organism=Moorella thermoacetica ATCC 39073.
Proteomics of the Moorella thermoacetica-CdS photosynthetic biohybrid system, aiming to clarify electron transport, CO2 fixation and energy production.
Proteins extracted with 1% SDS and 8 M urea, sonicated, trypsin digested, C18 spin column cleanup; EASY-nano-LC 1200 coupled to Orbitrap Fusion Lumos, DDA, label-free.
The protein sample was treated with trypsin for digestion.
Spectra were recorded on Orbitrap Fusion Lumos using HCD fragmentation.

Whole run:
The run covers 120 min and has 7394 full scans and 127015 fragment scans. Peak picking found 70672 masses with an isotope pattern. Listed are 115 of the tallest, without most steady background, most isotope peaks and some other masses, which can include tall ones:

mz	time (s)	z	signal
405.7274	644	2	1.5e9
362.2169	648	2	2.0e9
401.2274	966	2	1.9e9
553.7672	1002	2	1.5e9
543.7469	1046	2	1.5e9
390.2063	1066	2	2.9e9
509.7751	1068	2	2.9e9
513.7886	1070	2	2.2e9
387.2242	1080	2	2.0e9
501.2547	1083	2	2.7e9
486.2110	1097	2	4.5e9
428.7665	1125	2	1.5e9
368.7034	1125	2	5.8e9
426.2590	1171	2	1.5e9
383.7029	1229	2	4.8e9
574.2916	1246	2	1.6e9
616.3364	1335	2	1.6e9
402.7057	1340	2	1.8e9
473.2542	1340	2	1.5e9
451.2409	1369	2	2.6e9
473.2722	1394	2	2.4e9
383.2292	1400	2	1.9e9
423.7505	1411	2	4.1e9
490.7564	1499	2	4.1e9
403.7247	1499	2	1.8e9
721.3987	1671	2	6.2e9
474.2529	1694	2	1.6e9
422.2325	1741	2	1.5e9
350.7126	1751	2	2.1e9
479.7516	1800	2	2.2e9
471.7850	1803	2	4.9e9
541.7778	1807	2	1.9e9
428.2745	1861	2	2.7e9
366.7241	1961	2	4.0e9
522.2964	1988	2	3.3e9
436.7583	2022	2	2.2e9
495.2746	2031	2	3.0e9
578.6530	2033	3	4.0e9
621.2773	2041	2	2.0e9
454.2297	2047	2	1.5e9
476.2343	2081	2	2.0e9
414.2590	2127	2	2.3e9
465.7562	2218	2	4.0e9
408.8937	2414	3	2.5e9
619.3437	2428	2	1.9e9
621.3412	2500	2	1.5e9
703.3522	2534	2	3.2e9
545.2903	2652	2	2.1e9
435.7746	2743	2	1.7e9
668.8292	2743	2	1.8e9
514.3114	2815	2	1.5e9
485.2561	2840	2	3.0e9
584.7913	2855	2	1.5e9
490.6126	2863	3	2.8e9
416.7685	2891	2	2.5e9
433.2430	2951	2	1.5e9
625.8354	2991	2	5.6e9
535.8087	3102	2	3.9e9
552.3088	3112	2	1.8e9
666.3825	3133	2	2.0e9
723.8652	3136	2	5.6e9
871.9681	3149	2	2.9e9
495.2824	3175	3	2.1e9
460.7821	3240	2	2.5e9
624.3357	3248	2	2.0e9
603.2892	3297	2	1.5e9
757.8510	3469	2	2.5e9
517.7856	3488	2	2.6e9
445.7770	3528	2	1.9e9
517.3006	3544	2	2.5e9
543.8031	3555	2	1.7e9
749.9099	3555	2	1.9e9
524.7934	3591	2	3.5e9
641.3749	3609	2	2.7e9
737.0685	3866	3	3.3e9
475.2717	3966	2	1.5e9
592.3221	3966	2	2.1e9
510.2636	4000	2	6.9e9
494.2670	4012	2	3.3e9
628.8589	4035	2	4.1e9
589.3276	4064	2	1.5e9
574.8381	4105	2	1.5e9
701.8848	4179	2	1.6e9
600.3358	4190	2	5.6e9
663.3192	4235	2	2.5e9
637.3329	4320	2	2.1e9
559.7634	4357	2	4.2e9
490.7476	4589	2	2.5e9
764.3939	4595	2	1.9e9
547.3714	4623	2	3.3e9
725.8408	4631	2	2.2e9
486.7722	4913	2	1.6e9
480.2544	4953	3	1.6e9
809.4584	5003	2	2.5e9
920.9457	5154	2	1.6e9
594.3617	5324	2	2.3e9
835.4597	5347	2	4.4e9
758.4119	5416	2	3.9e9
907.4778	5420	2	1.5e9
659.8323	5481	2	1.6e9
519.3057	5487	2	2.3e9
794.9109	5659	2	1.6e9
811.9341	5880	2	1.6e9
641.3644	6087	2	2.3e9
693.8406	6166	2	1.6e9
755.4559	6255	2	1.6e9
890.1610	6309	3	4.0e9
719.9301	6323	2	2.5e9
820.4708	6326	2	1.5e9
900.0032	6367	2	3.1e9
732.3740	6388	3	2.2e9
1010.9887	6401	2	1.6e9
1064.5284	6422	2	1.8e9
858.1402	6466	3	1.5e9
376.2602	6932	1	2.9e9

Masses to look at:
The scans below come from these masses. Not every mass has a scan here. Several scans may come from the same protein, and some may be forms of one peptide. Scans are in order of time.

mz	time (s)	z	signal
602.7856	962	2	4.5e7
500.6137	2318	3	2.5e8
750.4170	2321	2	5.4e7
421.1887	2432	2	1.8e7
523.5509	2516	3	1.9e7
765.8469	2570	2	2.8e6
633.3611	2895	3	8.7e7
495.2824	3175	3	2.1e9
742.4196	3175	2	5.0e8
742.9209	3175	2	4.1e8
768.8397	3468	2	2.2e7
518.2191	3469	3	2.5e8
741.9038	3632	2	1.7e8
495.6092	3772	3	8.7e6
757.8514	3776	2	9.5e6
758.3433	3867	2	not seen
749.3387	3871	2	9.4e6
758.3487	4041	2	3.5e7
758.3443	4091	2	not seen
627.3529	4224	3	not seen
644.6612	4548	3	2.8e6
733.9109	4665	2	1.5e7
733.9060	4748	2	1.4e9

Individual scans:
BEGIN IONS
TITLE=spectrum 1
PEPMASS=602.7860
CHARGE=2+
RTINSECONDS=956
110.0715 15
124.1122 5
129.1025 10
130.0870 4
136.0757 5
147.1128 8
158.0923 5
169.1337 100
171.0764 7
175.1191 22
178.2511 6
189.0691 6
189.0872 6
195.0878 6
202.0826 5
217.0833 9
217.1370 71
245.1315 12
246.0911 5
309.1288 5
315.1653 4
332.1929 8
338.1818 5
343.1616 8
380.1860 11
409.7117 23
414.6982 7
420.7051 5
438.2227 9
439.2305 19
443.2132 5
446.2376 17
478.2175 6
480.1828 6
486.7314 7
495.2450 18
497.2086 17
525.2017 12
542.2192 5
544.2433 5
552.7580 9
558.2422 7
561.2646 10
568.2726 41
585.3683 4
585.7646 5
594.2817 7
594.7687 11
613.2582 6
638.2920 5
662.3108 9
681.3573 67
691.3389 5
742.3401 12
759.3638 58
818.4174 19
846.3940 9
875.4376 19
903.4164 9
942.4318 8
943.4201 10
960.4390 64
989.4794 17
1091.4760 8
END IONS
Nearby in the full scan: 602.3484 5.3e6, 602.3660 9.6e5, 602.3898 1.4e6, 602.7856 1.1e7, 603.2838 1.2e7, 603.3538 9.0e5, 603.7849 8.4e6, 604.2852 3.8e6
Top hit: LMGGSPTDNNAK
ID confidence: confident
Ion assignments: y1-H2O 129.1025 | y1-NH3 130.0870 | y1 147.1128 | GGS internal 202.0826 | a2 217.1370 | b2 245.1315 | MGG internal 246.0911 | y3-NH3 315.1653 | y3 332.1929 | GSPT internal 343.1616 | y7 2+ 380.1860 | y8-H2O 2+ 414.6982 | y4 446.2376 | PTDNN internal 542.2192 | y5 561.2646 | PTDNNA internal 613.2582 | y6 662.3108 | y7-NH3 742.3401 | y7 759.3638 | y8 846.3940 | y9 903.4164 | y10-H2O 942.4318 | y10-NH3 943.4201 | y10 960.4390 | y11 1091.4760

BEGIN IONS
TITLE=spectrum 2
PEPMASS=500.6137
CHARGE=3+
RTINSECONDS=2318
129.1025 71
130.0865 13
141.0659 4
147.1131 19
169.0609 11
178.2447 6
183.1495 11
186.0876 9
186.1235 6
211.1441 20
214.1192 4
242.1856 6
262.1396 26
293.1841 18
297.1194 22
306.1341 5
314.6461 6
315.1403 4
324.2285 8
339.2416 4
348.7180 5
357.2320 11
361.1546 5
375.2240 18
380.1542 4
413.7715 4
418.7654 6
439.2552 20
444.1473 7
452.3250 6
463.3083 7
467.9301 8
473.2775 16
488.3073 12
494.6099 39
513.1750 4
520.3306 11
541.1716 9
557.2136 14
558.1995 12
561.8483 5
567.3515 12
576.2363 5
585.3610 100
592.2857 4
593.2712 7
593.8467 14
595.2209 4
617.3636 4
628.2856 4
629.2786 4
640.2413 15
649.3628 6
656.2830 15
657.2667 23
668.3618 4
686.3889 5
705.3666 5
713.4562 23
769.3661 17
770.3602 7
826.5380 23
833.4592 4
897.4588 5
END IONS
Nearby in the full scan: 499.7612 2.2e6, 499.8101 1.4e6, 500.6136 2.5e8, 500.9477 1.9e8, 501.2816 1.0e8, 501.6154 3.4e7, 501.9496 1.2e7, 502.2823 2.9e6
Top hit: QGQM[Oxidation]NVLKPLIDK
ID confidence: confident
Ion assignments: y1-H2O 129.1025 | y1-NH3 130.0865 | y1 147.1131 | b2-NH3 169.0609 | PL-CO internal 183.1495 | b2 186.0876 | NV-CO internal 186.1235 | PL internal 211.1441 | NV internal 214.1192 | LK internal 242.1856 | y2 262.1396 | y5 2+ 293.1841 | b3-NH3 297.1194 | PLI internal 324.2285 | LKP internal 339.2416 | y6-NH3 2+ 348.7180 | y6 2+ 357.2320 | M[Oxidation]NV internal 361.1546 | y3 375.2240 | y7 2+ 413.7715 | PLID internal 439.2552 | LKPL internal 452.3250 | y8 2+ 463.3083 | y4 488.3073 | parent-H2O 3+ 494.6099 | y9 2+ 520.3306 | b5-H2O 557.2136 | b5-NH3 558.1995 | y10-CH4SO 2+ 561.8483 | y5-H2O 567.3515 | y5 585.3610 | y10 2+ 593.8467 | y11-NH3 2+ 649.3628 | b6-H2O 656.2830 | b6-NH3 657.2667 | b12-H2O 2+ 668.3618 | y12 2+ 686.3889 | y6 713.4562 | b7-H2O 769.3661 | y7 826.5380 | b8-H2O 897.4588

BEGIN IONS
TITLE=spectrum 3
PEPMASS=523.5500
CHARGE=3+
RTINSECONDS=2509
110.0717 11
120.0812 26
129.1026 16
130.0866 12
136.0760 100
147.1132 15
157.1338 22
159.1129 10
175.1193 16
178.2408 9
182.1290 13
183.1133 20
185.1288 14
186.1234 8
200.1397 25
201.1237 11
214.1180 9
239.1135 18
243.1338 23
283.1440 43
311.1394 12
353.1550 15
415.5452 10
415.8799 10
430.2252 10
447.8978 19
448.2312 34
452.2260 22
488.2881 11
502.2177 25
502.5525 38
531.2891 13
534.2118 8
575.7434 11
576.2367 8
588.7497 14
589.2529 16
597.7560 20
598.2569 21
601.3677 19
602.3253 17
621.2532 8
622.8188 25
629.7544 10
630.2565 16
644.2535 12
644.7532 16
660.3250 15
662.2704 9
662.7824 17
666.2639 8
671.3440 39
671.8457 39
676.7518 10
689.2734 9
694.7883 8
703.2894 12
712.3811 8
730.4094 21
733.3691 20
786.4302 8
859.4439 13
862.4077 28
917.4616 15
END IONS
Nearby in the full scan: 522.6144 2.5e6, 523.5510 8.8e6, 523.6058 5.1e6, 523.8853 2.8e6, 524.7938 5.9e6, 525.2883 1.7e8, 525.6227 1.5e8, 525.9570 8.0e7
Top hit: YFLM[Oxidation]GGSPTDNNAK plus a calcium ion in place of two protons (+37.947 Da), site not determined
ID confidence: possible
Ion assignments: immonium F 120.0812 | y1-H2O 129.1026 | y1-NH3 130.0866 | immonium Y 136.0760 | y1 147.1132 | y2-H2O 200.1397 | y2-NH3 201.1237 | a2 283.1440 | b2 311.1394 | parent-CH4SO 3+ 502.2177 | parent-CH4SO 3+ M+1 502.5525 | y12-CH4SO 2+ 597.7560 | y12-CH4SO 2+ M+1 598.2569 | y12-NH3 2+ 621.2532 | y12 2+ 629.7544 | y12 2+ M+1 630.2565 | y13-NH3 2+ 694.7883 | y13 2+ 703.2894

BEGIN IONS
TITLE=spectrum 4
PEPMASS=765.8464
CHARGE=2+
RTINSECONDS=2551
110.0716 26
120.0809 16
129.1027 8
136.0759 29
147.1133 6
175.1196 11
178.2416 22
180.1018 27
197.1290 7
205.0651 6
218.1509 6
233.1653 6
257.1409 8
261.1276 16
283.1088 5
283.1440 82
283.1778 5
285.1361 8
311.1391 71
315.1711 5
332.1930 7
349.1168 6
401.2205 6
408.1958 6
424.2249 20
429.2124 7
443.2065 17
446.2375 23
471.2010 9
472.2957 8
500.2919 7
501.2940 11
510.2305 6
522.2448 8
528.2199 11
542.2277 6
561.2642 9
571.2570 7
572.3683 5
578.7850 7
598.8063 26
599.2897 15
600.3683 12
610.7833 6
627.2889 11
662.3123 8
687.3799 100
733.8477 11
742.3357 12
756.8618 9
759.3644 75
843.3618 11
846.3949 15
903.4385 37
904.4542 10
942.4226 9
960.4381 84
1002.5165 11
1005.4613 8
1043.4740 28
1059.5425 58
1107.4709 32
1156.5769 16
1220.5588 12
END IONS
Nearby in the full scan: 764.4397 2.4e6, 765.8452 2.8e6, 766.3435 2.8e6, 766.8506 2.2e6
Relative to scan 1, the neutral mass is about 326.12 Da heavier. Shared peaks include scan 1's y1, y3, y4, y5, y6, y7, y8 and y10. Moved by the same mass: that scan's b2 to 571.2570 (b4 here).
Top hit: YFLM[Oxidation]GGSPTDNNAK
ID confidence: confident
Ion assignments: immonium F 120.0809 | y1-H2O 129.1027 | immonium Y 136.0759 | y1 147.1133 | M[Oxidation]G internal 205.0651 | y2 218.1509 | LM[Oxidation] internal 261.1276 | a2 283.1440 | b2 311.1391 | y3 332.1930 | M[Oxidation]GGS internal 349.1168 | FLM[Oxidation] internal 408.1958 | b3 424.2249 | y4-NH3 429.2124 | y9-H2O 2+ 443.2065 | y4 446.2375 | y5 561.2642 | b4 571.2570 | y12-CH4SO 2+ 578.7850 | y12 2+ 610.7833 | y6 662.3123 | parent-CH4SO 2+ 733.8477 | y7-NH3 742.3357 | y7 759.3644 | y8 846.3949 | y10-H2O 942.4226 | y10 960.4381 | y11-CH4SO 1043.4740 | y11 1107.4709 | y12 1220.5588

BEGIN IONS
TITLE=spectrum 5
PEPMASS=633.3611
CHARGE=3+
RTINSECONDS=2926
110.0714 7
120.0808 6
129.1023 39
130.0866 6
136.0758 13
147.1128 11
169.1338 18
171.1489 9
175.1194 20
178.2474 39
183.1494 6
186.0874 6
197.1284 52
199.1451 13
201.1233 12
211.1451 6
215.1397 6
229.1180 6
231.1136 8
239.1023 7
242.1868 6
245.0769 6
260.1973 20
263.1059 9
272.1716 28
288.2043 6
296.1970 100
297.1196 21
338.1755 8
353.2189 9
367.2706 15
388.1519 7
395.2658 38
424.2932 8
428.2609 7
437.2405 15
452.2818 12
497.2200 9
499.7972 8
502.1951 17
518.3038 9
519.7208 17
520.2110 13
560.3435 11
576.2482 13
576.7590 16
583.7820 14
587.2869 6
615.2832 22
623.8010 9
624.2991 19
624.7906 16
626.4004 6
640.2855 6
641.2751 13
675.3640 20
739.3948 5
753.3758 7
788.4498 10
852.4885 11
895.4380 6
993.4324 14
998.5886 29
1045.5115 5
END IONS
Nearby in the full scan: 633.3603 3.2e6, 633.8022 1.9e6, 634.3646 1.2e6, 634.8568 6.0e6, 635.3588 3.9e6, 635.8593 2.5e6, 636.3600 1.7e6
Top hit: QGQMNVLKPLIDKGDIK as its M+1 isotope
ID confidence: probable
Ion assignments: y1-H2O 129.1023 | y1-NH3 130.0866 | y1 147.1128 | b2 186.0874 | y2-H2O 242.1868 | y2 260.1973 | b3-NH3 297.1196 | y9 2+ 499.7972 | y5 560.3435 | b6-H2O 640.2855 | b6-NH3 641.2751 | y6 675.3640 | b7-H2O 753.3758 | y7 788.4498 | y9 998.5886

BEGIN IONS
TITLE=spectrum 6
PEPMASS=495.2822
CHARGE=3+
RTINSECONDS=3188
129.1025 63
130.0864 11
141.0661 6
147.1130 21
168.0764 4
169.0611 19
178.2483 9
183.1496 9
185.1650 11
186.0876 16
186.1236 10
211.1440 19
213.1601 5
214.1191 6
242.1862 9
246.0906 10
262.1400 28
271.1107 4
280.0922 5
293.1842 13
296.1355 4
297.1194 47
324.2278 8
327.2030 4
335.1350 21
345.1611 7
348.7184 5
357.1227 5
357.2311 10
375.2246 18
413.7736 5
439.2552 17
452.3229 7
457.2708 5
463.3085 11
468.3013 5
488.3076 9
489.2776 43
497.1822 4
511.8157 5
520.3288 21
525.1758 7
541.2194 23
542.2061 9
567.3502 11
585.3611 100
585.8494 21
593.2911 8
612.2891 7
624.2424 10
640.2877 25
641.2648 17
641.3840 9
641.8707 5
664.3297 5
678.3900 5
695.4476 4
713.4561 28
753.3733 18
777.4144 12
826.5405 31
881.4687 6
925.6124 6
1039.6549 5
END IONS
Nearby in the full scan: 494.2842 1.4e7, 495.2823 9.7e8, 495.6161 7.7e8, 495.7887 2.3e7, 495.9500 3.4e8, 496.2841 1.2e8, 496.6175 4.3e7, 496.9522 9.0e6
Against scan 2, this peptide measures about 15.99 Da lighter. Recurring here: that scan's y5, y5 2+, y6, y6 2+, y7, y7 2+, y8 2+ and y9 2+. Moved by the same mass, divided by the ion's charge: that scan's y10 2+ to 585.8494, y12 2+ to 678.3900.
Top hit: QGQMNVLKPLIDK
ID confidence: confident
Ion assignments: y1-H2O 129.1025 | y1-NH3 130.0864 | y1 147.1130 | b2-H2O 168.0764 | b2-NH3 169.0611 | PL-CO internal 183.1496 | VL-CO internal 185.1650 | b2 186.0876 | NV-CO internal 186.1236 | PL internal 211.1440 | VL internal 213.1601 | NV internal 214.1191 | LK internal 242.1862 | MN internal 246.0906 | y2 262.1400 | y5 2+ 293.1842 | b3-H2O 296.1355 | b3-NH3 297.1194 | PLI internal 324.2278 | NVL internal 327.2030 | MNV internal 345.1611 | y6-NH3 2+ 348.7184 | y6 2+ 357.2311 | y3 375.2246 | y7 2+ 413.7736 | PLID internal 439.2552 | LKPL internal 452.3229 | y8 2+ 463.3085 | y4 488.3076 | parent-H2O 3+ 489.2776 | y9-NH3 2+ 511.8157 | y9 2+ 520.3288 | b5-H2O 541.2194 | b5-NH3 542.2061 | y5-H2O 567.3502 | y5 585.3611 | y10 2+ 585.8494 | b6-H2O 640.2877 | y12 2+ 678.3900 | y6-H2O 695.4476 | y6 713.4561 | b7-H2O 753.3733 | y7 826.5405 | b8-H2O 881.4687 | y8 925.6124 | y9 1039.6549

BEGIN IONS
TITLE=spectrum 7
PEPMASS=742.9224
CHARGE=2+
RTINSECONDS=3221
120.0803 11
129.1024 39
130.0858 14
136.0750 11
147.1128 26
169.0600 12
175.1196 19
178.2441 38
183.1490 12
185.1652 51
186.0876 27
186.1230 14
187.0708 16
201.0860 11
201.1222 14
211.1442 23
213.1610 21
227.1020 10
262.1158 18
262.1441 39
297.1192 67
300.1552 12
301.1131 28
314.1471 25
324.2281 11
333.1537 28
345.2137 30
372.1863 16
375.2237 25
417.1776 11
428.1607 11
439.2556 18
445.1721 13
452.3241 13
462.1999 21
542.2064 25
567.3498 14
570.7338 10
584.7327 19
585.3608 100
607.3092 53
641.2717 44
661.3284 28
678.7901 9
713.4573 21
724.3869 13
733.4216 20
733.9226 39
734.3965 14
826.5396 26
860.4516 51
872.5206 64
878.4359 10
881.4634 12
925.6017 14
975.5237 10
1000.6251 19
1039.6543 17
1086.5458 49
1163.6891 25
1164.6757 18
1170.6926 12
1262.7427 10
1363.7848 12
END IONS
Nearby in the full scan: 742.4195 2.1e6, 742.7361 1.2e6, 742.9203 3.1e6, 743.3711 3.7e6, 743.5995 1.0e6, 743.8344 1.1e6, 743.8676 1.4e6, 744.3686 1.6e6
Top hit: QGQMNVLKPLIDK as its M+1 isotope
ID confidence: confident
Ion assignments: y1-H2O 129.1024 | y1-NH3 130.0858 | y1 147.1128 | b2-NH3 169.0600 | b2 186.0876 | b3-NH3 297.1192 | b3 314.1471 | PLI internal 324.2281 | y3 375.2237 | b4-NH3 428.1607 | PLID internal 439.2556 | LKPL internal 452.3241 | b5-NH3 542.2064 | y5-H2O 567.3498 | y5 585.3608 | b6-NH3 641.2717 | y6 713.4573 | y7 826.5396 | b8-H2O 881.4634 | y8 925.6017 | y9 1039.6543 | y10 1170.6926

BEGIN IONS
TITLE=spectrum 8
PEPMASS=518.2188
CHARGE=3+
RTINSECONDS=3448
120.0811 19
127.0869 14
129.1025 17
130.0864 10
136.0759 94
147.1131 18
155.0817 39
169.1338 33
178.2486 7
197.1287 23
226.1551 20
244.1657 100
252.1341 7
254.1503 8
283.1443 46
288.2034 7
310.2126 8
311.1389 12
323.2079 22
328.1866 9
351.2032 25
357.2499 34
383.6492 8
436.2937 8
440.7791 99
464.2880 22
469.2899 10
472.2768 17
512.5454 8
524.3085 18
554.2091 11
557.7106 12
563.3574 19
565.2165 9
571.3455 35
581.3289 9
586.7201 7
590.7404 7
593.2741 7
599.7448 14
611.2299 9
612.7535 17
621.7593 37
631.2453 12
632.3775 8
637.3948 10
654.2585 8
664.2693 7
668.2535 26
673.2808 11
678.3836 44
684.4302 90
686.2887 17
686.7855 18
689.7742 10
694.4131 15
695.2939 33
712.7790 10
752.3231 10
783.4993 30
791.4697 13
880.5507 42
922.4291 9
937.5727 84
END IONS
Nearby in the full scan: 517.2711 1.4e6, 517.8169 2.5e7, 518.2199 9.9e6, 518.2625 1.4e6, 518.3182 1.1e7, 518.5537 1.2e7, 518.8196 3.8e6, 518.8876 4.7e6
Top hit: YFLMGGSPTDNNAK plus a calcium ion in place of two protons (+37.947 Da), site not determined
ID confidence: possible
Ion assignments: immonium F 120.0811 | y1-H2O 129.1025 | y1-NH3 130.0864 | immonium Y 136.0759 | y1 147.1131 | a2 283.1443 | b2 311.1389 | parent-NH3 3+ 512.5454 | y11 2+ 565.2165 | y12-H2O 2+ 612.7535 | y12 2+ 621.7593 | y13-H2O 2+ 686.2887 | y13-NH3 2+ 686.7855 | y13 2+ 695.2939

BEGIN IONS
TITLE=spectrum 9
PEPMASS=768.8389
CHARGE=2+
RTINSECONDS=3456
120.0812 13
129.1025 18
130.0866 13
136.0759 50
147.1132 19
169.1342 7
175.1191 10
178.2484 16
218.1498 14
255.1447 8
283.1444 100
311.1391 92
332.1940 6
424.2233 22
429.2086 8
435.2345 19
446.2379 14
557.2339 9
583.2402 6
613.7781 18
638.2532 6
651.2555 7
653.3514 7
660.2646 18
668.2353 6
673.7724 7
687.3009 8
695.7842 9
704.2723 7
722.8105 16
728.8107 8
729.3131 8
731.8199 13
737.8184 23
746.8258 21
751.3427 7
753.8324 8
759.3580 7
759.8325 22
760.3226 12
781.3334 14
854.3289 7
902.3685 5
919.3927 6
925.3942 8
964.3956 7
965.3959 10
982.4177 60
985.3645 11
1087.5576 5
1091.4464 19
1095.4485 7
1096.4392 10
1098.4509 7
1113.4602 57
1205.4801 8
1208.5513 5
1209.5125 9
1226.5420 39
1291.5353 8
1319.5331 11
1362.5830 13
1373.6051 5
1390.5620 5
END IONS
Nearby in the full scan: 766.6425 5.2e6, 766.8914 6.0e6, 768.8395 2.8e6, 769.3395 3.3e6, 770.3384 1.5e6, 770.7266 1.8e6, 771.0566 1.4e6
Relative to scan 4, the neutral mass is about 5.98 Da heavier. Shared peaks include scan 4's b2, b3, y1, y2, y3 and y4. Shifted by that mass, divided by the ion's charge: that scan's y11 to 1113.4602, y12 to 1226.5420, y12 2+ to 613.7781.
Top hit: YFLMGGSPTDNNAK, carrying a sodium ion in place of a proton (+21.982 Da) at an undetermined site
ID confidence: probable
Ion assignments: immonium F 120.0812 | y1-H2O 129.1025 | y1-NH3 130.0866 | immonium Y 136.0759 | y1 147.1132 | y2 218.1498 | a2 283.1444 | b2 311.1391 | y3 332.1940 | b3 424.2233 | y4-NH3 429.2086 | y4 446.2379 | y11 2+ 557.2339 | y5 583.2402 | y12 2+ 613.7781 | y13 2+ 687.3009 | parent-H2O 2+ 759.8325 | parent-NH3 2+ 760.3226 | y7 781.3334 | y9 925.3942 | y10-H2O 964.3956 | y10-NH3 965.3959 | y10 982.4177 | b10 1091.4464 | y11-H2O 1095.4485 | y11-NH3 1096.4392 | y11 1113.4602 | b11 1205.4801 | y12-H2O 1208.5513 | y12-NH3 1209.5125 | y12 1226.5420 | a12 1291.5353 | b12 1319.5331 | a13 1362.5830 | y13 1373.6051 | b13 1390.5620

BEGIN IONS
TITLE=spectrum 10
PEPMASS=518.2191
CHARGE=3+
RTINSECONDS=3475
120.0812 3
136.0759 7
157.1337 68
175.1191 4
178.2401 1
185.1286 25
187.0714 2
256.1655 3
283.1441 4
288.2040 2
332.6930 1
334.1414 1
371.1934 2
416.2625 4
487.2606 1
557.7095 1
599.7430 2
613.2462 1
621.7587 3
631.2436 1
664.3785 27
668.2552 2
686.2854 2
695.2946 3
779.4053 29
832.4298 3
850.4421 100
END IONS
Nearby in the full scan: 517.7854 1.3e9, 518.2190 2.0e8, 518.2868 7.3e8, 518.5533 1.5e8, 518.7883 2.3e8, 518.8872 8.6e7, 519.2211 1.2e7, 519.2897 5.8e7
Top hit: YFLMGGSPTDNNAK and a calcium ion in place of two protons (+37.947 Da), position not fixed by the fragments
ID confidence: possible
Ion assignments: immonium F 120.0812 | immonium Y 136.0759 | a2 283.1441 | y12-NH3 2+ 613.2462 | y12 2+ 621.7587 | y13-H2O 2+ 686.2854 | y13 2+ 695.2946

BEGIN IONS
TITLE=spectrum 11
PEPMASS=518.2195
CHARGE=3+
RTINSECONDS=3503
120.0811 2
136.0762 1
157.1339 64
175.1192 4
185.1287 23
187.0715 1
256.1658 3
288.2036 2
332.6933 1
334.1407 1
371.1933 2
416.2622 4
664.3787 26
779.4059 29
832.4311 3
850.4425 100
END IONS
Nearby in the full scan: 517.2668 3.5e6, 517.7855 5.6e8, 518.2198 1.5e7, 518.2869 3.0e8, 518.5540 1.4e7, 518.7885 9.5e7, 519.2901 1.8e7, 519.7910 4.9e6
Top hit: none found

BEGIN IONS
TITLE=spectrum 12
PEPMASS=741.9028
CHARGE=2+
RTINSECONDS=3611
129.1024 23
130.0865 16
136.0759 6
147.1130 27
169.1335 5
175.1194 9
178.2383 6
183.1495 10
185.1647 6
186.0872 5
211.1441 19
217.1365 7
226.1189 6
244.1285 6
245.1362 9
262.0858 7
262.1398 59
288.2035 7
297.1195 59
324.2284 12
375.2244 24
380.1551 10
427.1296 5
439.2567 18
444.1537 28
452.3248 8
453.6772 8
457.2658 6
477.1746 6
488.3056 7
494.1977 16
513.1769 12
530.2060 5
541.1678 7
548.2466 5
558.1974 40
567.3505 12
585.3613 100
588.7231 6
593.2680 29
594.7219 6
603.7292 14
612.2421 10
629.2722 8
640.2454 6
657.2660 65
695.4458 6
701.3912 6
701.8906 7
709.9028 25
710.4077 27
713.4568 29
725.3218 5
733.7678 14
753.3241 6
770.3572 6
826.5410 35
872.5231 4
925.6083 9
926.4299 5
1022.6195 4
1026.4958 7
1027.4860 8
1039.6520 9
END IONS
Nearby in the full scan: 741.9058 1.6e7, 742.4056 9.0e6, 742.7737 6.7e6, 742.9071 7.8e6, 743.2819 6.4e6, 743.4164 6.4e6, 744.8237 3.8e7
Compared with scan 2, this peptide measures about 17.03 Da lighter. The peaks in common include scan 2's y1, y2, y3, y4, y5, y6 and y7.
Top hit: [Gln->pyro-Glu]-QGQM[Oxidation]NVLKPLIDK
ID confidence: confident
Ion assignments: y1-H2O 129.1024 | y1-NH3 130.0865 | y1 147.1130 | PL-CO internal 183.1495 | GQ internal 186.0872 | PL internal 211.1441 | y2-H2O 244.1285 | M[Oxidation]N internal 262.0858 | y2 262.1398 | b3 297.1195 | PLI internal 324.2284 | y3 375.2244 | b4-CH4SO 380.1551 | b4-NH3 427.1296 | PLID internal 439.2567 | b4 444.1537 | LKPL internal 452.3248 | y4 488.3056 | b5-CH4SO 494.1977 | a5 530.2060 | b5-NH3 541.1678 | b5 558.1974 | y5-H2O 567.3505 | y5 585.3613 | b6-CH4SO 593.2680 | a6 629.2722 | b6-NH3 640.2454 | b6 657.2660 | y6-H2O 695.4458 | parent-CH4SO 2+ 709.9028 | parent-CH4SO 2+ M+1 710.4077 | y6 713.4568 | b7-NH3 753.3241 | b7 770.3572 | y7 826.5410 | y8 925.6083 | y9-NH3 1022.6195 | y9 1039.6520

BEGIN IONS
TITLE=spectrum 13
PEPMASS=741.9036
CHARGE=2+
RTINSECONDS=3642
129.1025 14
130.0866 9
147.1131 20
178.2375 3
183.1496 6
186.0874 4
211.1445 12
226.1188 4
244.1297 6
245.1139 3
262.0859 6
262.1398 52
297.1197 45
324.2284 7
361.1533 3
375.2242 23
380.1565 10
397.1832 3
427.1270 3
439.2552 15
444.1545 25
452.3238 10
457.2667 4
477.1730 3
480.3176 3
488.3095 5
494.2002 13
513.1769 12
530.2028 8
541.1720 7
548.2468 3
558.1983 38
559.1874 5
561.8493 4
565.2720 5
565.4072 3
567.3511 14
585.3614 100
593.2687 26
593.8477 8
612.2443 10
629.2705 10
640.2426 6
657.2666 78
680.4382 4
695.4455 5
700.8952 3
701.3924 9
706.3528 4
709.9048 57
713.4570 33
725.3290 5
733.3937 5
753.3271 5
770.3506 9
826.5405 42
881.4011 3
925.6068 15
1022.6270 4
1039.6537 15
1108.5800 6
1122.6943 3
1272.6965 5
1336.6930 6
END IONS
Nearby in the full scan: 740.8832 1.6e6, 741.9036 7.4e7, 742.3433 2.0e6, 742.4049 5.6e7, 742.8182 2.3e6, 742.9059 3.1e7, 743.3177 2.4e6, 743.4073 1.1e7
Same precursor as scan 12. The peaks in common include that scan's y2, y3, y4, y5, y6, y7, y8 and y9.
Top hit: [Gln->pyro-Glu]-QGQM[Oxidation]NVLKPLIDK
ID confidence: confident
Ion assignments: y1-H2O 129.1025 | y1-NH3 130.0866 | y1 147.1131 | PL-CO internal 183.1496 | GQ internal 186.0874 | PL internal 211.1445 | y2-H2O 244.1297 | y2-NH3 245.1139 | M[Oxidation]N internal 262.0859 | y2 262.1398 | b3 297.1197 | PLI internal 324.2284 | M[Oxidation]NV internal 361.1533 | y3 375.2242 | b4-CH4SO 380.1565 | b4-NH3 427.1270 | PLID internal 439.2552 | b4 444.1545 | LKPL internal 452.3238 | y4 488.3095 | b5-CH4SO 494.2002 | a5 530.2028 | b5-NH3 541.1720 | b5 558.1983 | y10-CH4SO 2+ 561.8493 | y5-H2O 567.3511 | y5 585.3614 | b6-CH4SO 593.2687 | y10 2+ 593.8477 | a6 629.2705 | b6-NH3 640.2426 | b6 657.2666 | y6-H2O 695.4455 | b7-CH4SO 706.3528 | parent-CH4SO 2+ 709.9048 | y6 713.4570 | parent-NH3 2+ 733.3937 | b7-NH3 753.3271 | b7 770.3506 | y7 826.5405 | y8 925.6068 | y9-NH3 1022.6270 | y9 1039.6537 | b10 1108.5800 | y10-CH4SO 1122.6943 | b12-CH4SO 1272.6965 | b12 1336.6930

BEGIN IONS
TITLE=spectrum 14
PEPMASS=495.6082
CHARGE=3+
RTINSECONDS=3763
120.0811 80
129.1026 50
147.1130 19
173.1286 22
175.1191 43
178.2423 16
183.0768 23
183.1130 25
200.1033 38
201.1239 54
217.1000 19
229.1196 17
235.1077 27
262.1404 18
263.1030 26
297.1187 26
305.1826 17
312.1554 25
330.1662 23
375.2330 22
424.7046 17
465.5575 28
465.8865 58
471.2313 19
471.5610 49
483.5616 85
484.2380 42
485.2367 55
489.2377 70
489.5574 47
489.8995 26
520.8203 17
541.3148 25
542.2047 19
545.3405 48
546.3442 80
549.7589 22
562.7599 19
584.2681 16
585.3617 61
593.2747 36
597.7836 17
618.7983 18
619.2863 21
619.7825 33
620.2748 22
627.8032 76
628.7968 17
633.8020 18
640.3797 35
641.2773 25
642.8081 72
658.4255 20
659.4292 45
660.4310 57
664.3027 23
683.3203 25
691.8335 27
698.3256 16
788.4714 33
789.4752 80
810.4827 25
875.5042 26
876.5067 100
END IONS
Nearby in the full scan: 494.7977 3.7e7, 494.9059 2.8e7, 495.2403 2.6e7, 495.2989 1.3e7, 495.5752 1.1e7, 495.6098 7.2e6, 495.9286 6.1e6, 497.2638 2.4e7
Against scan 6, the neutral mass is about 0.98 Da heavier. Recurring here: scan 6's y1, y2 and y5. Shifted by that mass, divided by the ion's charge: that scan's y9 2+ to 520.8203.
Top hit: QGQMN[Deamidated]VLKPLIDK
ID confidence: possible
Also possible: Q[Deamidated]GQMNVLKPLIDK [unlikely]
Too few site-determining ions to place the modification firmly.
Ion assignments (top candidate): y1-H2O 129.1026 | y1 147.1130 | y2 262.1404 | b3-NH3 297.1187 | y9 2+ 520.8203 | b5-H2O 542.2047 | y5 585.3617 | b6-H2O 641.2773

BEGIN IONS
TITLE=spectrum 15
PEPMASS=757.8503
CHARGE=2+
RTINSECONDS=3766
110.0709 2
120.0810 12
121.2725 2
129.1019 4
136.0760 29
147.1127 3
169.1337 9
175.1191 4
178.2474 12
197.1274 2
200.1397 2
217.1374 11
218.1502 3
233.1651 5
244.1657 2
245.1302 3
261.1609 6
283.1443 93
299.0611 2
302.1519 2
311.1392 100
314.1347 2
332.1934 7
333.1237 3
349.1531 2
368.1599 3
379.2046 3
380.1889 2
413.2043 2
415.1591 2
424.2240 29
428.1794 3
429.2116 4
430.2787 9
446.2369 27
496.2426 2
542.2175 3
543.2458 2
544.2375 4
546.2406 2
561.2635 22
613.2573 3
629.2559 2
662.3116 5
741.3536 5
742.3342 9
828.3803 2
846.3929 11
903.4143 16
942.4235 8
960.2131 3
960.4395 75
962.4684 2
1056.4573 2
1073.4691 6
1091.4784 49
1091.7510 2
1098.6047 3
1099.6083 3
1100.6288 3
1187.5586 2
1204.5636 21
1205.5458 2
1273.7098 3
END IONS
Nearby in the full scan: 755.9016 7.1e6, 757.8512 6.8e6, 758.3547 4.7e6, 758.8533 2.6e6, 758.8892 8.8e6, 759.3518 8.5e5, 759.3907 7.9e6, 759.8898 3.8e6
Compared with scan 4, the neutral mass is about 15.99 Da lighter. The peaks in common include that scan's y1, y2, y3, y4, y5, y6, y8 and y10. Shifted by that mass: that scan's y11 to 1091.4784, y12 to 1204.5636.
Top hit: YFLMGGSPTDNNAK
ID confidence: confident
Ion assignments: immonium F 120.0810 | y1-H2O 129.1019 | immonium Y 136.0760 | y1 147.1127 | y2-H2O 200.1397 | LM-CO internal 217.1374 | y2 218.1502 | FL-CO internal 233.1651 | LM internal 245.1302 | FL internal 261.1609 | a2 283.1443 | LMG internal 302.1519 | b2 311.1392 | PTD internal 314.1347 | y3 332.1934 | MGGS internal 333.1237 | y7 2+ 380.1889 | DNNA internal 415.1591 | b3 424.2240 | PTDN internal 428.1794 | y4-NH3 429.2116 | y4 446.2369 | PTDNN internal 542.2175 | y5-NH3 544.2375 | y11 2+ 546.2406 | y5 561.2635 | PTDNNA internal 613.2573 | y6 662.3116 | y7-H2O 741.3536 | y7-NH3 742.3342 | y8-H2O 828.3803 | y8 846.3929 | y9 903.4143 | y10-H2O 942.4235 | y10 960.4395 | y11-H2O 1073.4691 | y11 1091.4784 | y12 1204.5636

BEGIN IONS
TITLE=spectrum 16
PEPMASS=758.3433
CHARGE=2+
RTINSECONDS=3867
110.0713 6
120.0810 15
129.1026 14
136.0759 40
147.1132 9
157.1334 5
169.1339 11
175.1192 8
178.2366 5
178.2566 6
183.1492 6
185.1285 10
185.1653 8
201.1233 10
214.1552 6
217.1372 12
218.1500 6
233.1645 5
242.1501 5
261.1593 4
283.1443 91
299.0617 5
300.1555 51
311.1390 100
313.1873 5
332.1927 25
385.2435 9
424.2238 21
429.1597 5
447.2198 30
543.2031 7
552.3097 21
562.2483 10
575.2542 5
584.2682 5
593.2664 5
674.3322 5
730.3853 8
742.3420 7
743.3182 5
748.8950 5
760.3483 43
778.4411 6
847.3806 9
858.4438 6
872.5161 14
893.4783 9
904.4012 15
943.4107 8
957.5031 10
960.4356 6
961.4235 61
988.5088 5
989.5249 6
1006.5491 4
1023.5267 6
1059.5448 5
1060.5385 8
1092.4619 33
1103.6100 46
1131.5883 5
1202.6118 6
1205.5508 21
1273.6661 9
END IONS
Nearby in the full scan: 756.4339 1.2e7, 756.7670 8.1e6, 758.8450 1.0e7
Relative to scan 15, the neutral mass is about 0.99 Da heavier. Recurring here: that scan's b2, b3, y1, y2 and y3. Shifted by that mass: scan 15's y4 to 447.2198, y5 to 562.2483, y8 to 847.3806, y9 to 904.4012, y10 to 961.4235.
Top hit: YFLMGGSPTDN[Deamidated]NAK
ID confidence: probable
Ion assignments: immonium F 120.0810 | y1-H2O 129.1026 | immonium Y 136.0759 | y1 147.1132 | y2-NH3 201.1233 | y2 218.1500 | FL-CO internal 233.1645 | FL internal 261.1593 | a2 283.1443 | b2 311.1390 | y3 332.1927 | b3 424.2238 | PTDN[Deamidated] internal 429.1597 | y4 447.2198 | PTDN[Deamidated]N internal 543.2031 | y5 562.2483 | y7-H2O 742.3420 | y7-NH3 743.3182 | y7 760.3483 | y8 847.3806 | y9 904.4012 | y10-H2O 943.4107 | y10 961.4235 | y11 1092.4619 | y12 1205.5508

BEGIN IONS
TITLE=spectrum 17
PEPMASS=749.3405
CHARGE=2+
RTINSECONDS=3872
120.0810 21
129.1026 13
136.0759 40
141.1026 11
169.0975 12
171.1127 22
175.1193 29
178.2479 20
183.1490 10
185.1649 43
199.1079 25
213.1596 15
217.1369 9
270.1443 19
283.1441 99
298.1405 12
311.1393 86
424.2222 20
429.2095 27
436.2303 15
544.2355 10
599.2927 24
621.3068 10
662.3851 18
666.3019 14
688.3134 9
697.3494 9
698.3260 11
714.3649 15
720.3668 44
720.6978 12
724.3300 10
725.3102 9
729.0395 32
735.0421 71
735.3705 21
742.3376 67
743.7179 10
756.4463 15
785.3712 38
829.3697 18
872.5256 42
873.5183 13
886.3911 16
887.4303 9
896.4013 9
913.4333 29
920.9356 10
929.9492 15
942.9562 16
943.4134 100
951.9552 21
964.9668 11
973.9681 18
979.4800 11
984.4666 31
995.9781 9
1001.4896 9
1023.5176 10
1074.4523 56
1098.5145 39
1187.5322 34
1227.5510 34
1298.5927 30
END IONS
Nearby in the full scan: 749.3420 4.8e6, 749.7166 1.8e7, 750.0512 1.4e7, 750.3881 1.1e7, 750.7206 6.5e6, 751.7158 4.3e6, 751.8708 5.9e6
Relative to scan 15, this peptide measures about 17.02 Da lighter. The peaks in common include that scan's b2 and b3. Moved by the same mass: that scan's y4 to 429.2095, y5 to 544.2355, y8 to 829.3697, y9 to 886.3911, y10 to 943.4134.
Top hit: YFLMGGSPTDNN[Ammonia-loss]AK
ID confidence: possible
Also possible: YFLMGGSPTDN[Ammonia-loss]NAK [unlikely]
Too few site-determining ions to place the modification firmly.
Ion assignments (top candidate): immonium F 120.0810 | y1-H2O 129.1026 | immonium Y 136.0759 | a2 283.1441 | y3-NH3 298.1405 | b2 311.1393 | b3 424.2222 | y4 429.2095 | y5 544.2355 | y7-H2O 724.3300 | y7-NH3 725.3102 | y7 742.3376 | y8 829.3697 | y9 886.3911 | y10 943.4134 | y11 1074.4523 | y12 1187.5322

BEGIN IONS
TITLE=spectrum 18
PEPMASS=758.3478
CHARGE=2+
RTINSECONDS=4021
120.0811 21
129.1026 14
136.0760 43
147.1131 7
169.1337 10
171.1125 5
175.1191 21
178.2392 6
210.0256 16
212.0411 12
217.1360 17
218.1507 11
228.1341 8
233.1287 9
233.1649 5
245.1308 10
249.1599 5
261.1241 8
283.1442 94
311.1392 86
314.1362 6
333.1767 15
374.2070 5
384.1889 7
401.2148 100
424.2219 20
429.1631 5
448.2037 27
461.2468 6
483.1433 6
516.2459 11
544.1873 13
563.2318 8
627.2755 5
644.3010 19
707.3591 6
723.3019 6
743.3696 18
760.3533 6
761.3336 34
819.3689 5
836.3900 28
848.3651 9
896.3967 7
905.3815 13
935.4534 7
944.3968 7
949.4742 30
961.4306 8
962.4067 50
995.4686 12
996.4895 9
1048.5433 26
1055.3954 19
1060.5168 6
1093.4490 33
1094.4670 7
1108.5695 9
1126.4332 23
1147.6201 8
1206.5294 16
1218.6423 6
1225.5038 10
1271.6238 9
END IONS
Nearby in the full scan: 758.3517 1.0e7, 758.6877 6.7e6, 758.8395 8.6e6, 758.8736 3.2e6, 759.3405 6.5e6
The same precursor as scan 16, but 3 min later. A modification may sit on another residue here, which would move the fragments between the two sites. The peaks in common include scan 16's b2, b3, y1, y2, y7 and y10.
Top hit: YFLMGGSPTDNN[Deamidated]AK
ID confidence: probable
Also possible: YFLMGGSPTDN[Deamidated]NAK [unlikely]
Too few site-determining ions to place the modification firmly.
Ion assignments (top candidate): immonium F 120.0811 | y1-H2O 129.1026 | immonium Y 136.0760 | y1 147.1131 | y2 218.1507 | a2 283.1442 | b2 311.1392 | PTD internal 314.1362 | y3 333.1767 | b3 424.2219 | y7 760.3533 | y10-NH3 944.3968 | y10 961.4306

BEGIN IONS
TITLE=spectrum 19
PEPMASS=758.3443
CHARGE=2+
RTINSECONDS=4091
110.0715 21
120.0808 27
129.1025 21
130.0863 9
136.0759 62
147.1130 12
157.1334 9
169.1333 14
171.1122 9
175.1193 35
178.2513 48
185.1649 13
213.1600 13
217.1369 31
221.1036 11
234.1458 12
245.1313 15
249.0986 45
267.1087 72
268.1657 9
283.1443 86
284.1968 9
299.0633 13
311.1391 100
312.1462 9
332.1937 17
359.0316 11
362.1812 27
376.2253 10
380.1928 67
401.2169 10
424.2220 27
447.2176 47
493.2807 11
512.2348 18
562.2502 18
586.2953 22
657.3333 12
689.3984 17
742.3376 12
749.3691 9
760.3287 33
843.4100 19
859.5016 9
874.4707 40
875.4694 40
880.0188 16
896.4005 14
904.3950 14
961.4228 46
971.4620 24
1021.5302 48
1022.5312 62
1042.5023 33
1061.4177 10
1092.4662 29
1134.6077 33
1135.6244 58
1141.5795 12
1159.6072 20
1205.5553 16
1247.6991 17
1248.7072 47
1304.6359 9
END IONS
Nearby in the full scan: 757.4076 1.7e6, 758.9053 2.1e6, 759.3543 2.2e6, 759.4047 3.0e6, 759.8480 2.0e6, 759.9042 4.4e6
The same precursor as scan 16, but 4 min later. Recurring here: scan 16's y1, y3, y4, y5, y9, y10, y11 and y12.
Top hit: YFLMGGSPTDN[Deamidated]NAK
ID confidence: probable
Ion assignments: immonium F 120.0808 | y1-H2O 129.1025 | y1-NH3 130.0863 | immonium Y 136.0759 | y1 147.1130 | a2 283.1443 | b2 311.1391 | y3 332.1937 | b3 424.2220 | y4 447.2176 | y5 562.2502 | y7-H2O 742.3376 | y9 904.3950 | y10 961.4228 | y11 1092.4662 | y12 1205.5553

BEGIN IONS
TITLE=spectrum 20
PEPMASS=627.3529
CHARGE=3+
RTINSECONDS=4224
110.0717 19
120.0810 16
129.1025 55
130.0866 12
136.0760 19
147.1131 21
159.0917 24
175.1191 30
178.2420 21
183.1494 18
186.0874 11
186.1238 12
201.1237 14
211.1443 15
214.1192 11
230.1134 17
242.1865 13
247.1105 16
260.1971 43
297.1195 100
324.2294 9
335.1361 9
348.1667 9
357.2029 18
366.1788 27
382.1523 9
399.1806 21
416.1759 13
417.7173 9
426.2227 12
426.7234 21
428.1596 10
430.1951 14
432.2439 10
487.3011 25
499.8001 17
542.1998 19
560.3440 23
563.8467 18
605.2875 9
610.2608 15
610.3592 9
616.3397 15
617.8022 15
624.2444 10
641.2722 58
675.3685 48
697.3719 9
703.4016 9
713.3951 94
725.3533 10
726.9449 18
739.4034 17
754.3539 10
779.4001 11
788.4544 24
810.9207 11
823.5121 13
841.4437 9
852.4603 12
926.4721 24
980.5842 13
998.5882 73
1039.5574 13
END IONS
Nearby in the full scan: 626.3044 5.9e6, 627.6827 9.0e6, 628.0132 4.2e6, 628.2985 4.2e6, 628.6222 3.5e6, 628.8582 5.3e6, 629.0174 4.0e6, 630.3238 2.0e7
Top hit: [Gln->pyro-Glu]-QGQMNVLKPLIDKGDIK
ID confidence: probable
Ion assignments: y1-H2O 129.1025 | y1-NH3 130.0866 | y1 147.1131 | PL-CO internal 183.1494 | GQ internal 186.0874 | KG internal 186.1238 | PL internal 211.1443 | NV internal 214.1192 | y2-H2O 242.1865 | y2 260.1971 | b3 297.1195 | PLI internal 324.2294 | DKGD internal 416.1759 | b4 428.1596 | y4 432.2439 | y9 2+ 499.8001 | b5 542.1998 | y5 560.3440 | y10 2+ 563.8467 | b6-NH3 624.2444 | b6 641.2722 | y6 675.3685 | y13 2+ 726.9449 | b7 754.3539 | y7 788.4544 | b15 2+ 810.9207 | y9-H2O 980.5842 | y9 998.5882
Probably mixed in: TQLLDHAFLQPEAAVAR/3 at m/z 627.34, with y1 175.1191 | b2 230.1134 | y5 487.3011 | y6 616.3397 | y7 713.3951 | b7 779.4001 | b8 926.4721 | b9 1039.5574

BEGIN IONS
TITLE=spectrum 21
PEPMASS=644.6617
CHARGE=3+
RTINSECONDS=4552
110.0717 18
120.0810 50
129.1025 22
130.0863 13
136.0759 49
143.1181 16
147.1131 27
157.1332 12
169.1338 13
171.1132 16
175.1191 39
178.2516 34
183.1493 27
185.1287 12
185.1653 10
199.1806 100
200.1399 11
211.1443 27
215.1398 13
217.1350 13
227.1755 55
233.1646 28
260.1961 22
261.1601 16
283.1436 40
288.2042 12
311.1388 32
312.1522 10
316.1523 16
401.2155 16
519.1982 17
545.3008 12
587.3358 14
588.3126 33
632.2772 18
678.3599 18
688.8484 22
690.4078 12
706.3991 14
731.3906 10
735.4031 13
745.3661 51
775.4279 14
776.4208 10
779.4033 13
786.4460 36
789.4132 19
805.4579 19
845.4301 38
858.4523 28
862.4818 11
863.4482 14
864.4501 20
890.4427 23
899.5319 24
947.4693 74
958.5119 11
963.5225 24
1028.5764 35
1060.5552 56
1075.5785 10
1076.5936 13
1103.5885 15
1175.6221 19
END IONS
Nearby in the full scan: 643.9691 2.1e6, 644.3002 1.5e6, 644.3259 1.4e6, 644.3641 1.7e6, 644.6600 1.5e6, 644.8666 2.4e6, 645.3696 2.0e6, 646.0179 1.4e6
Top hit: YFLMGGSPTDNNAKLFR as its M+1 isotope
ID confidence: possible
Ion assignments: immonium F 120.0810 | immonium Y 136.0759 | y1 175.1191 | a2 283.1436 | b2 311.1388 | y10 2+ 588.3126 | y13 2+ 688.8484 | y14-H2O 2+ 745.3661 | y7 862.4818 | y9-H2O 1060.5552 | y10 1175.6221

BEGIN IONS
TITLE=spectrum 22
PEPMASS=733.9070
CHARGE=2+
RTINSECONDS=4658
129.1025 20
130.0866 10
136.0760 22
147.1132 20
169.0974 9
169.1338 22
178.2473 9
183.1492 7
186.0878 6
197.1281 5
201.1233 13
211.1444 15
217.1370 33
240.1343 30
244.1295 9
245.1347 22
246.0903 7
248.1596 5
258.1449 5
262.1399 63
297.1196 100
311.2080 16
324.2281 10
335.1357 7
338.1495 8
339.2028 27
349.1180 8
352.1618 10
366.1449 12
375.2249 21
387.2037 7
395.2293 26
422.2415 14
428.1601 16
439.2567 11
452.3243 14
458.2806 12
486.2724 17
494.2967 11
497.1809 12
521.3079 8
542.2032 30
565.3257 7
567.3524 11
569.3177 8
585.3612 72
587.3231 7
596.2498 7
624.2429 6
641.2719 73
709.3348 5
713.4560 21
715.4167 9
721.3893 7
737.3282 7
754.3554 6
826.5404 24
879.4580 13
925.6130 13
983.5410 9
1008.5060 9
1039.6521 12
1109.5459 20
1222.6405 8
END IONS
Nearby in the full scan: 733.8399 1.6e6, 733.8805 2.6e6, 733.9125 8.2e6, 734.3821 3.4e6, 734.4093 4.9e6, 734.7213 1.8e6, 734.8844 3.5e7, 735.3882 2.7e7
Relative to scan 12, this peptide measures about 15.99 Da lighter. Shared peaks include that scan's y1, y2, y3, y5, y6, y7, y8 and y9. Shifted by that mass: scan 12's b4 to 428.1601, b5 to 542.2032, b6 to 641.2719, b7 to 754.3554.
Top hit: [Gln->pyro-Glu]-QGQMNVLKPLIDK
ID confidence: confident
Ion assignments: y1-H2O 129.1025 | y1-NH3 130.0866 | y1 147.1132 | PL-CO internal 183.1492 | GQ internal 186.0878 | PL internal 211.1444 | y2-H2O 244.1295 | MN internal 246.0903 | y2 262.1399 | b3 297.1196 | PLI internal 324.2281 | y3 375.2249 | b4 428.1601 | PLID internal 439.2567 | LKPL internal 452.3243 | b5 542.2032 | y5-H2O 567.3524 | y5 585.3612 | b6-NH3 624.2429 | b6 641.2719 | y6 713.4560 | b7-NH3 737.3282 | b7 754.3554 | y7 826.5404 | y8 925.6130 | y9 1039.6521

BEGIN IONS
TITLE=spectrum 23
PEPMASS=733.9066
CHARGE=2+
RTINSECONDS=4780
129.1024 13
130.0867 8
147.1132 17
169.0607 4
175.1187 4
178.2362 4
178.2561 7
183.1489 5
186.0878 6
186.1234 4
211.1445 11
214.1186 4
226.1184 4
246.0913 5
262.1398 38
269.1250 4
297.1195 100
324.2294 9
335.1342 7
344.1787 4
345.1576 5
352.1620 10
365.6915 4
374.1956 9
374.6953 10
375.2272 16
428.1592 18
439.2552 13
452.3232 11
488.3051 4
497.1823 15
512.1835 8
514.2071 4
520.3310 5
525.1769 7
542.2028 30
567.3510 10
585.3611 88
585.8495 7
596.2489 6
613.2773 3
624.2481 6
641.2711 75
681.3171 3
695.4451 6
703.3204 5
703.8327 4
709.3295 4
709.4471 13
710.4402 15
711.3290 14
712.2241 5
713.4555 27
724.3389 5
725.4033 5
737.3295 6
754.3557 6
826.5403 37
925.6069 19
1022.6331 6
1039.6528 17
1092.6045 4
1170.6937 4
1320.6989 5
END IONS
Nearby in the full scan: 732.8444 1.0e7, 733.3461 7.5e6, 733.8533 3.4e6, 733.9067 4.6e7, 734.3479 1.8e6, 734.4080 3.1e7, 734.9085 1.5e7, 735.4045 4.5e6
Same precursor as scan 22, but 2 min later. Recurring here: that scan's y1, y2, y3, y5, y6, y7, y8 and y9.
Top hit: [Gln->pyro-Glu]-QGQMNVLKPLIDK
ID confidence: confident
Ion assignments: y1-H2O 129.1024 | y1-NH3 130.0867 | y1 147.1132 | b2 169.0607 | PL-CO internal 183.1489 | GQ internal 186.0878 | NV-CO internal 186.1234 | PL internal 211.1445 | NV internal 214.1186 | MN internal 246.0913 | y2 262.1398 | a3 269.1250 | b3 297.1195 | PLI internal 324.2294 | MNV internal 345.1576 | y3 375.2272 | b4 428.1592 | PLID internal 439.2552 | LKPL internal 452.3232 | y4 488.3051 | a5 514.2071 | y9 2+ 520.3310 | b5-NH3 525.1769 | b5 542.2028 | y5-H2O 567.3510 | y5 585.3611 | y10 2+ 585.8495 | a6 613.2773 | b6-NH3 624.2481 | b6 641.2711 | y6-H2O 695.4451 | y6 713.4555 | b7-NH3 737.3295 | b7 754.3557 | y7 826.5403 | y8 925.6069 | y9-NH3 1022.6331 | y9 1039.6528 | y10 1170.6937 | b12 1320.6989

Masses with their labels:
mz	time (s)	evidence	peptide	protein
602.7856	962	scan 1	LMGGSPTDNNAK	D-xylose-binding periplasmic protein (Q2RGX1)
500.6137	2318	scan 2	QGQM[Oxidation]NVLKPLIDK	D-xylose-binding periplasmic protein (Q2RGX1)
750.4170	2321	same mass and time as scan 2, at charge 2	QGQM[Oxidation]NVLKPLIDK	D-xylose-binding periplasmic protein (Q2RGX1)
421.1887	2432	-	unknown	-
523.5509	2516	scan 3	YFLM[Oxidation]GGSPTDNNAK, carrying a calcium ion in place of two protons (+37.947 Da) at an undetermined site (only a guess)	D-xylose-binding periplasmic protein (Q2RGX1), if the peptide is right
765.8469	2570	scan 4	YFLM[Oxidation]GGSPTDNNAK	D-xylose-binding periplasmic protein (Q2RGX1)
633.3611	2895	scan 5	QGQMNVLKPLIDKGDIK as its M+1 isotope	D-xylose-binding periplasmic protein (Q2RGX1)
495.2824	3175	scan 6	QGQMNVLKPLIDK	D-xylose-binding periplasmic protein (Q2RGX1)
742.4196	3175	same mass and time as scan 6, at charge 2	QGQMNVLKPLIDK	D-xylose-binding periplasmic protein (Q2RGX1)
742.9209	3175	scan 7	QGQMNVLKPLIDK as its M+1 isotope	D-xylose-binding periplasmic protein (Q2RGX1)
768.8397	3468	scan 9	YFLMGGSPTDNNAK plus a sodium ion in place of a proton (+21.982 Da), site not determined	D-xylose-binding periplasmic protein (Q2RGX1)
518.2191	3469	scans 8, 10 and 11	YFLMGGSPTDNNAK + a calcium ion in place of two protons (+37.947 Da) (site open) (only a guess)	D-xylose-binding periplasmic protein (Q2RGX1), if the peptide is right
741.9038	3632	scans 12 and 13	[Gln->pyro-Glu]-QGQM[Oxidation]NVLKPLIDK	D-xylose-binding periplasmic protein (Q2RGX1)
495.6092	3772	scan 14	QGQMN[Deamidated]VLKPLIDK (uncertain)	D-xylose-binding periplasmic protein (Q2RGX1), if the peptide is right
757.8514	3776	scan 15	YFLMGGSPTDNNAK	D-xylose-binding periplasmic protein (Q2RGX1)
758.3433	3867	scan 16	YFLMGGSPTDN[Deamidated]NAK	D-xylose-binding periplasmic protein (Q2RGX1)
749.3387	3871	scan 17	YFLMGGSPTDNN[Ammonia-loss]AK (uncertain)	D-xylose-binding periplasmic protein (Q2RGX1), if the peptide is right
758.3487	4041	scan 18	YFLMGGSPTDNN[Deamidated]AK (site uncertain)	D-xylose-binding periplasmic protein (Q2RGX1)
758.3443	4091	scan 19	YFLMGGSPTDN[Deamidated]NAK	D-xylose-binding periplasmic protein (Q2RGX1)
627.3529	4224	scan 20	[Gln->pyro-Glu]-QGQMNVLKPLIDKGDIK	D-xylose-binding periplasmic protein (Q2RGX1)
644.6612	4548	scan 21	YFLMGGSPTDNNAKLFR as its M+1 isotope (only a guess)	D-xylose-binding periplasmic protein (Q2RGX1), if the peptide is right
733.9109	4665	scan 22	[Gln->pyro-Glu]-QGQMNVLKPLIDK	D-xylose-binding periplasmic protein (Q2RGX1)
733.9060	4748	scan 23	[Gln->pyro-Glu]-QGQMNVLKPLIDK	D-xylose-binding periplasmic protein (Q2RGX1)

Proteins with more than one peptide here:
- Scans 1, 2, 4, 5, 6, 7, 9, 12, 13, 15, 16, 18, 19, 20, 22 and 23: 4 peptides of D-xylose-binding periplasmic protein (Moth_2022, Q2RGX1). These scans cover residues 172-185 and 189-205 of its 381 residues. Scans 3, 8, 10, 14, 17 and 21 may belong here too.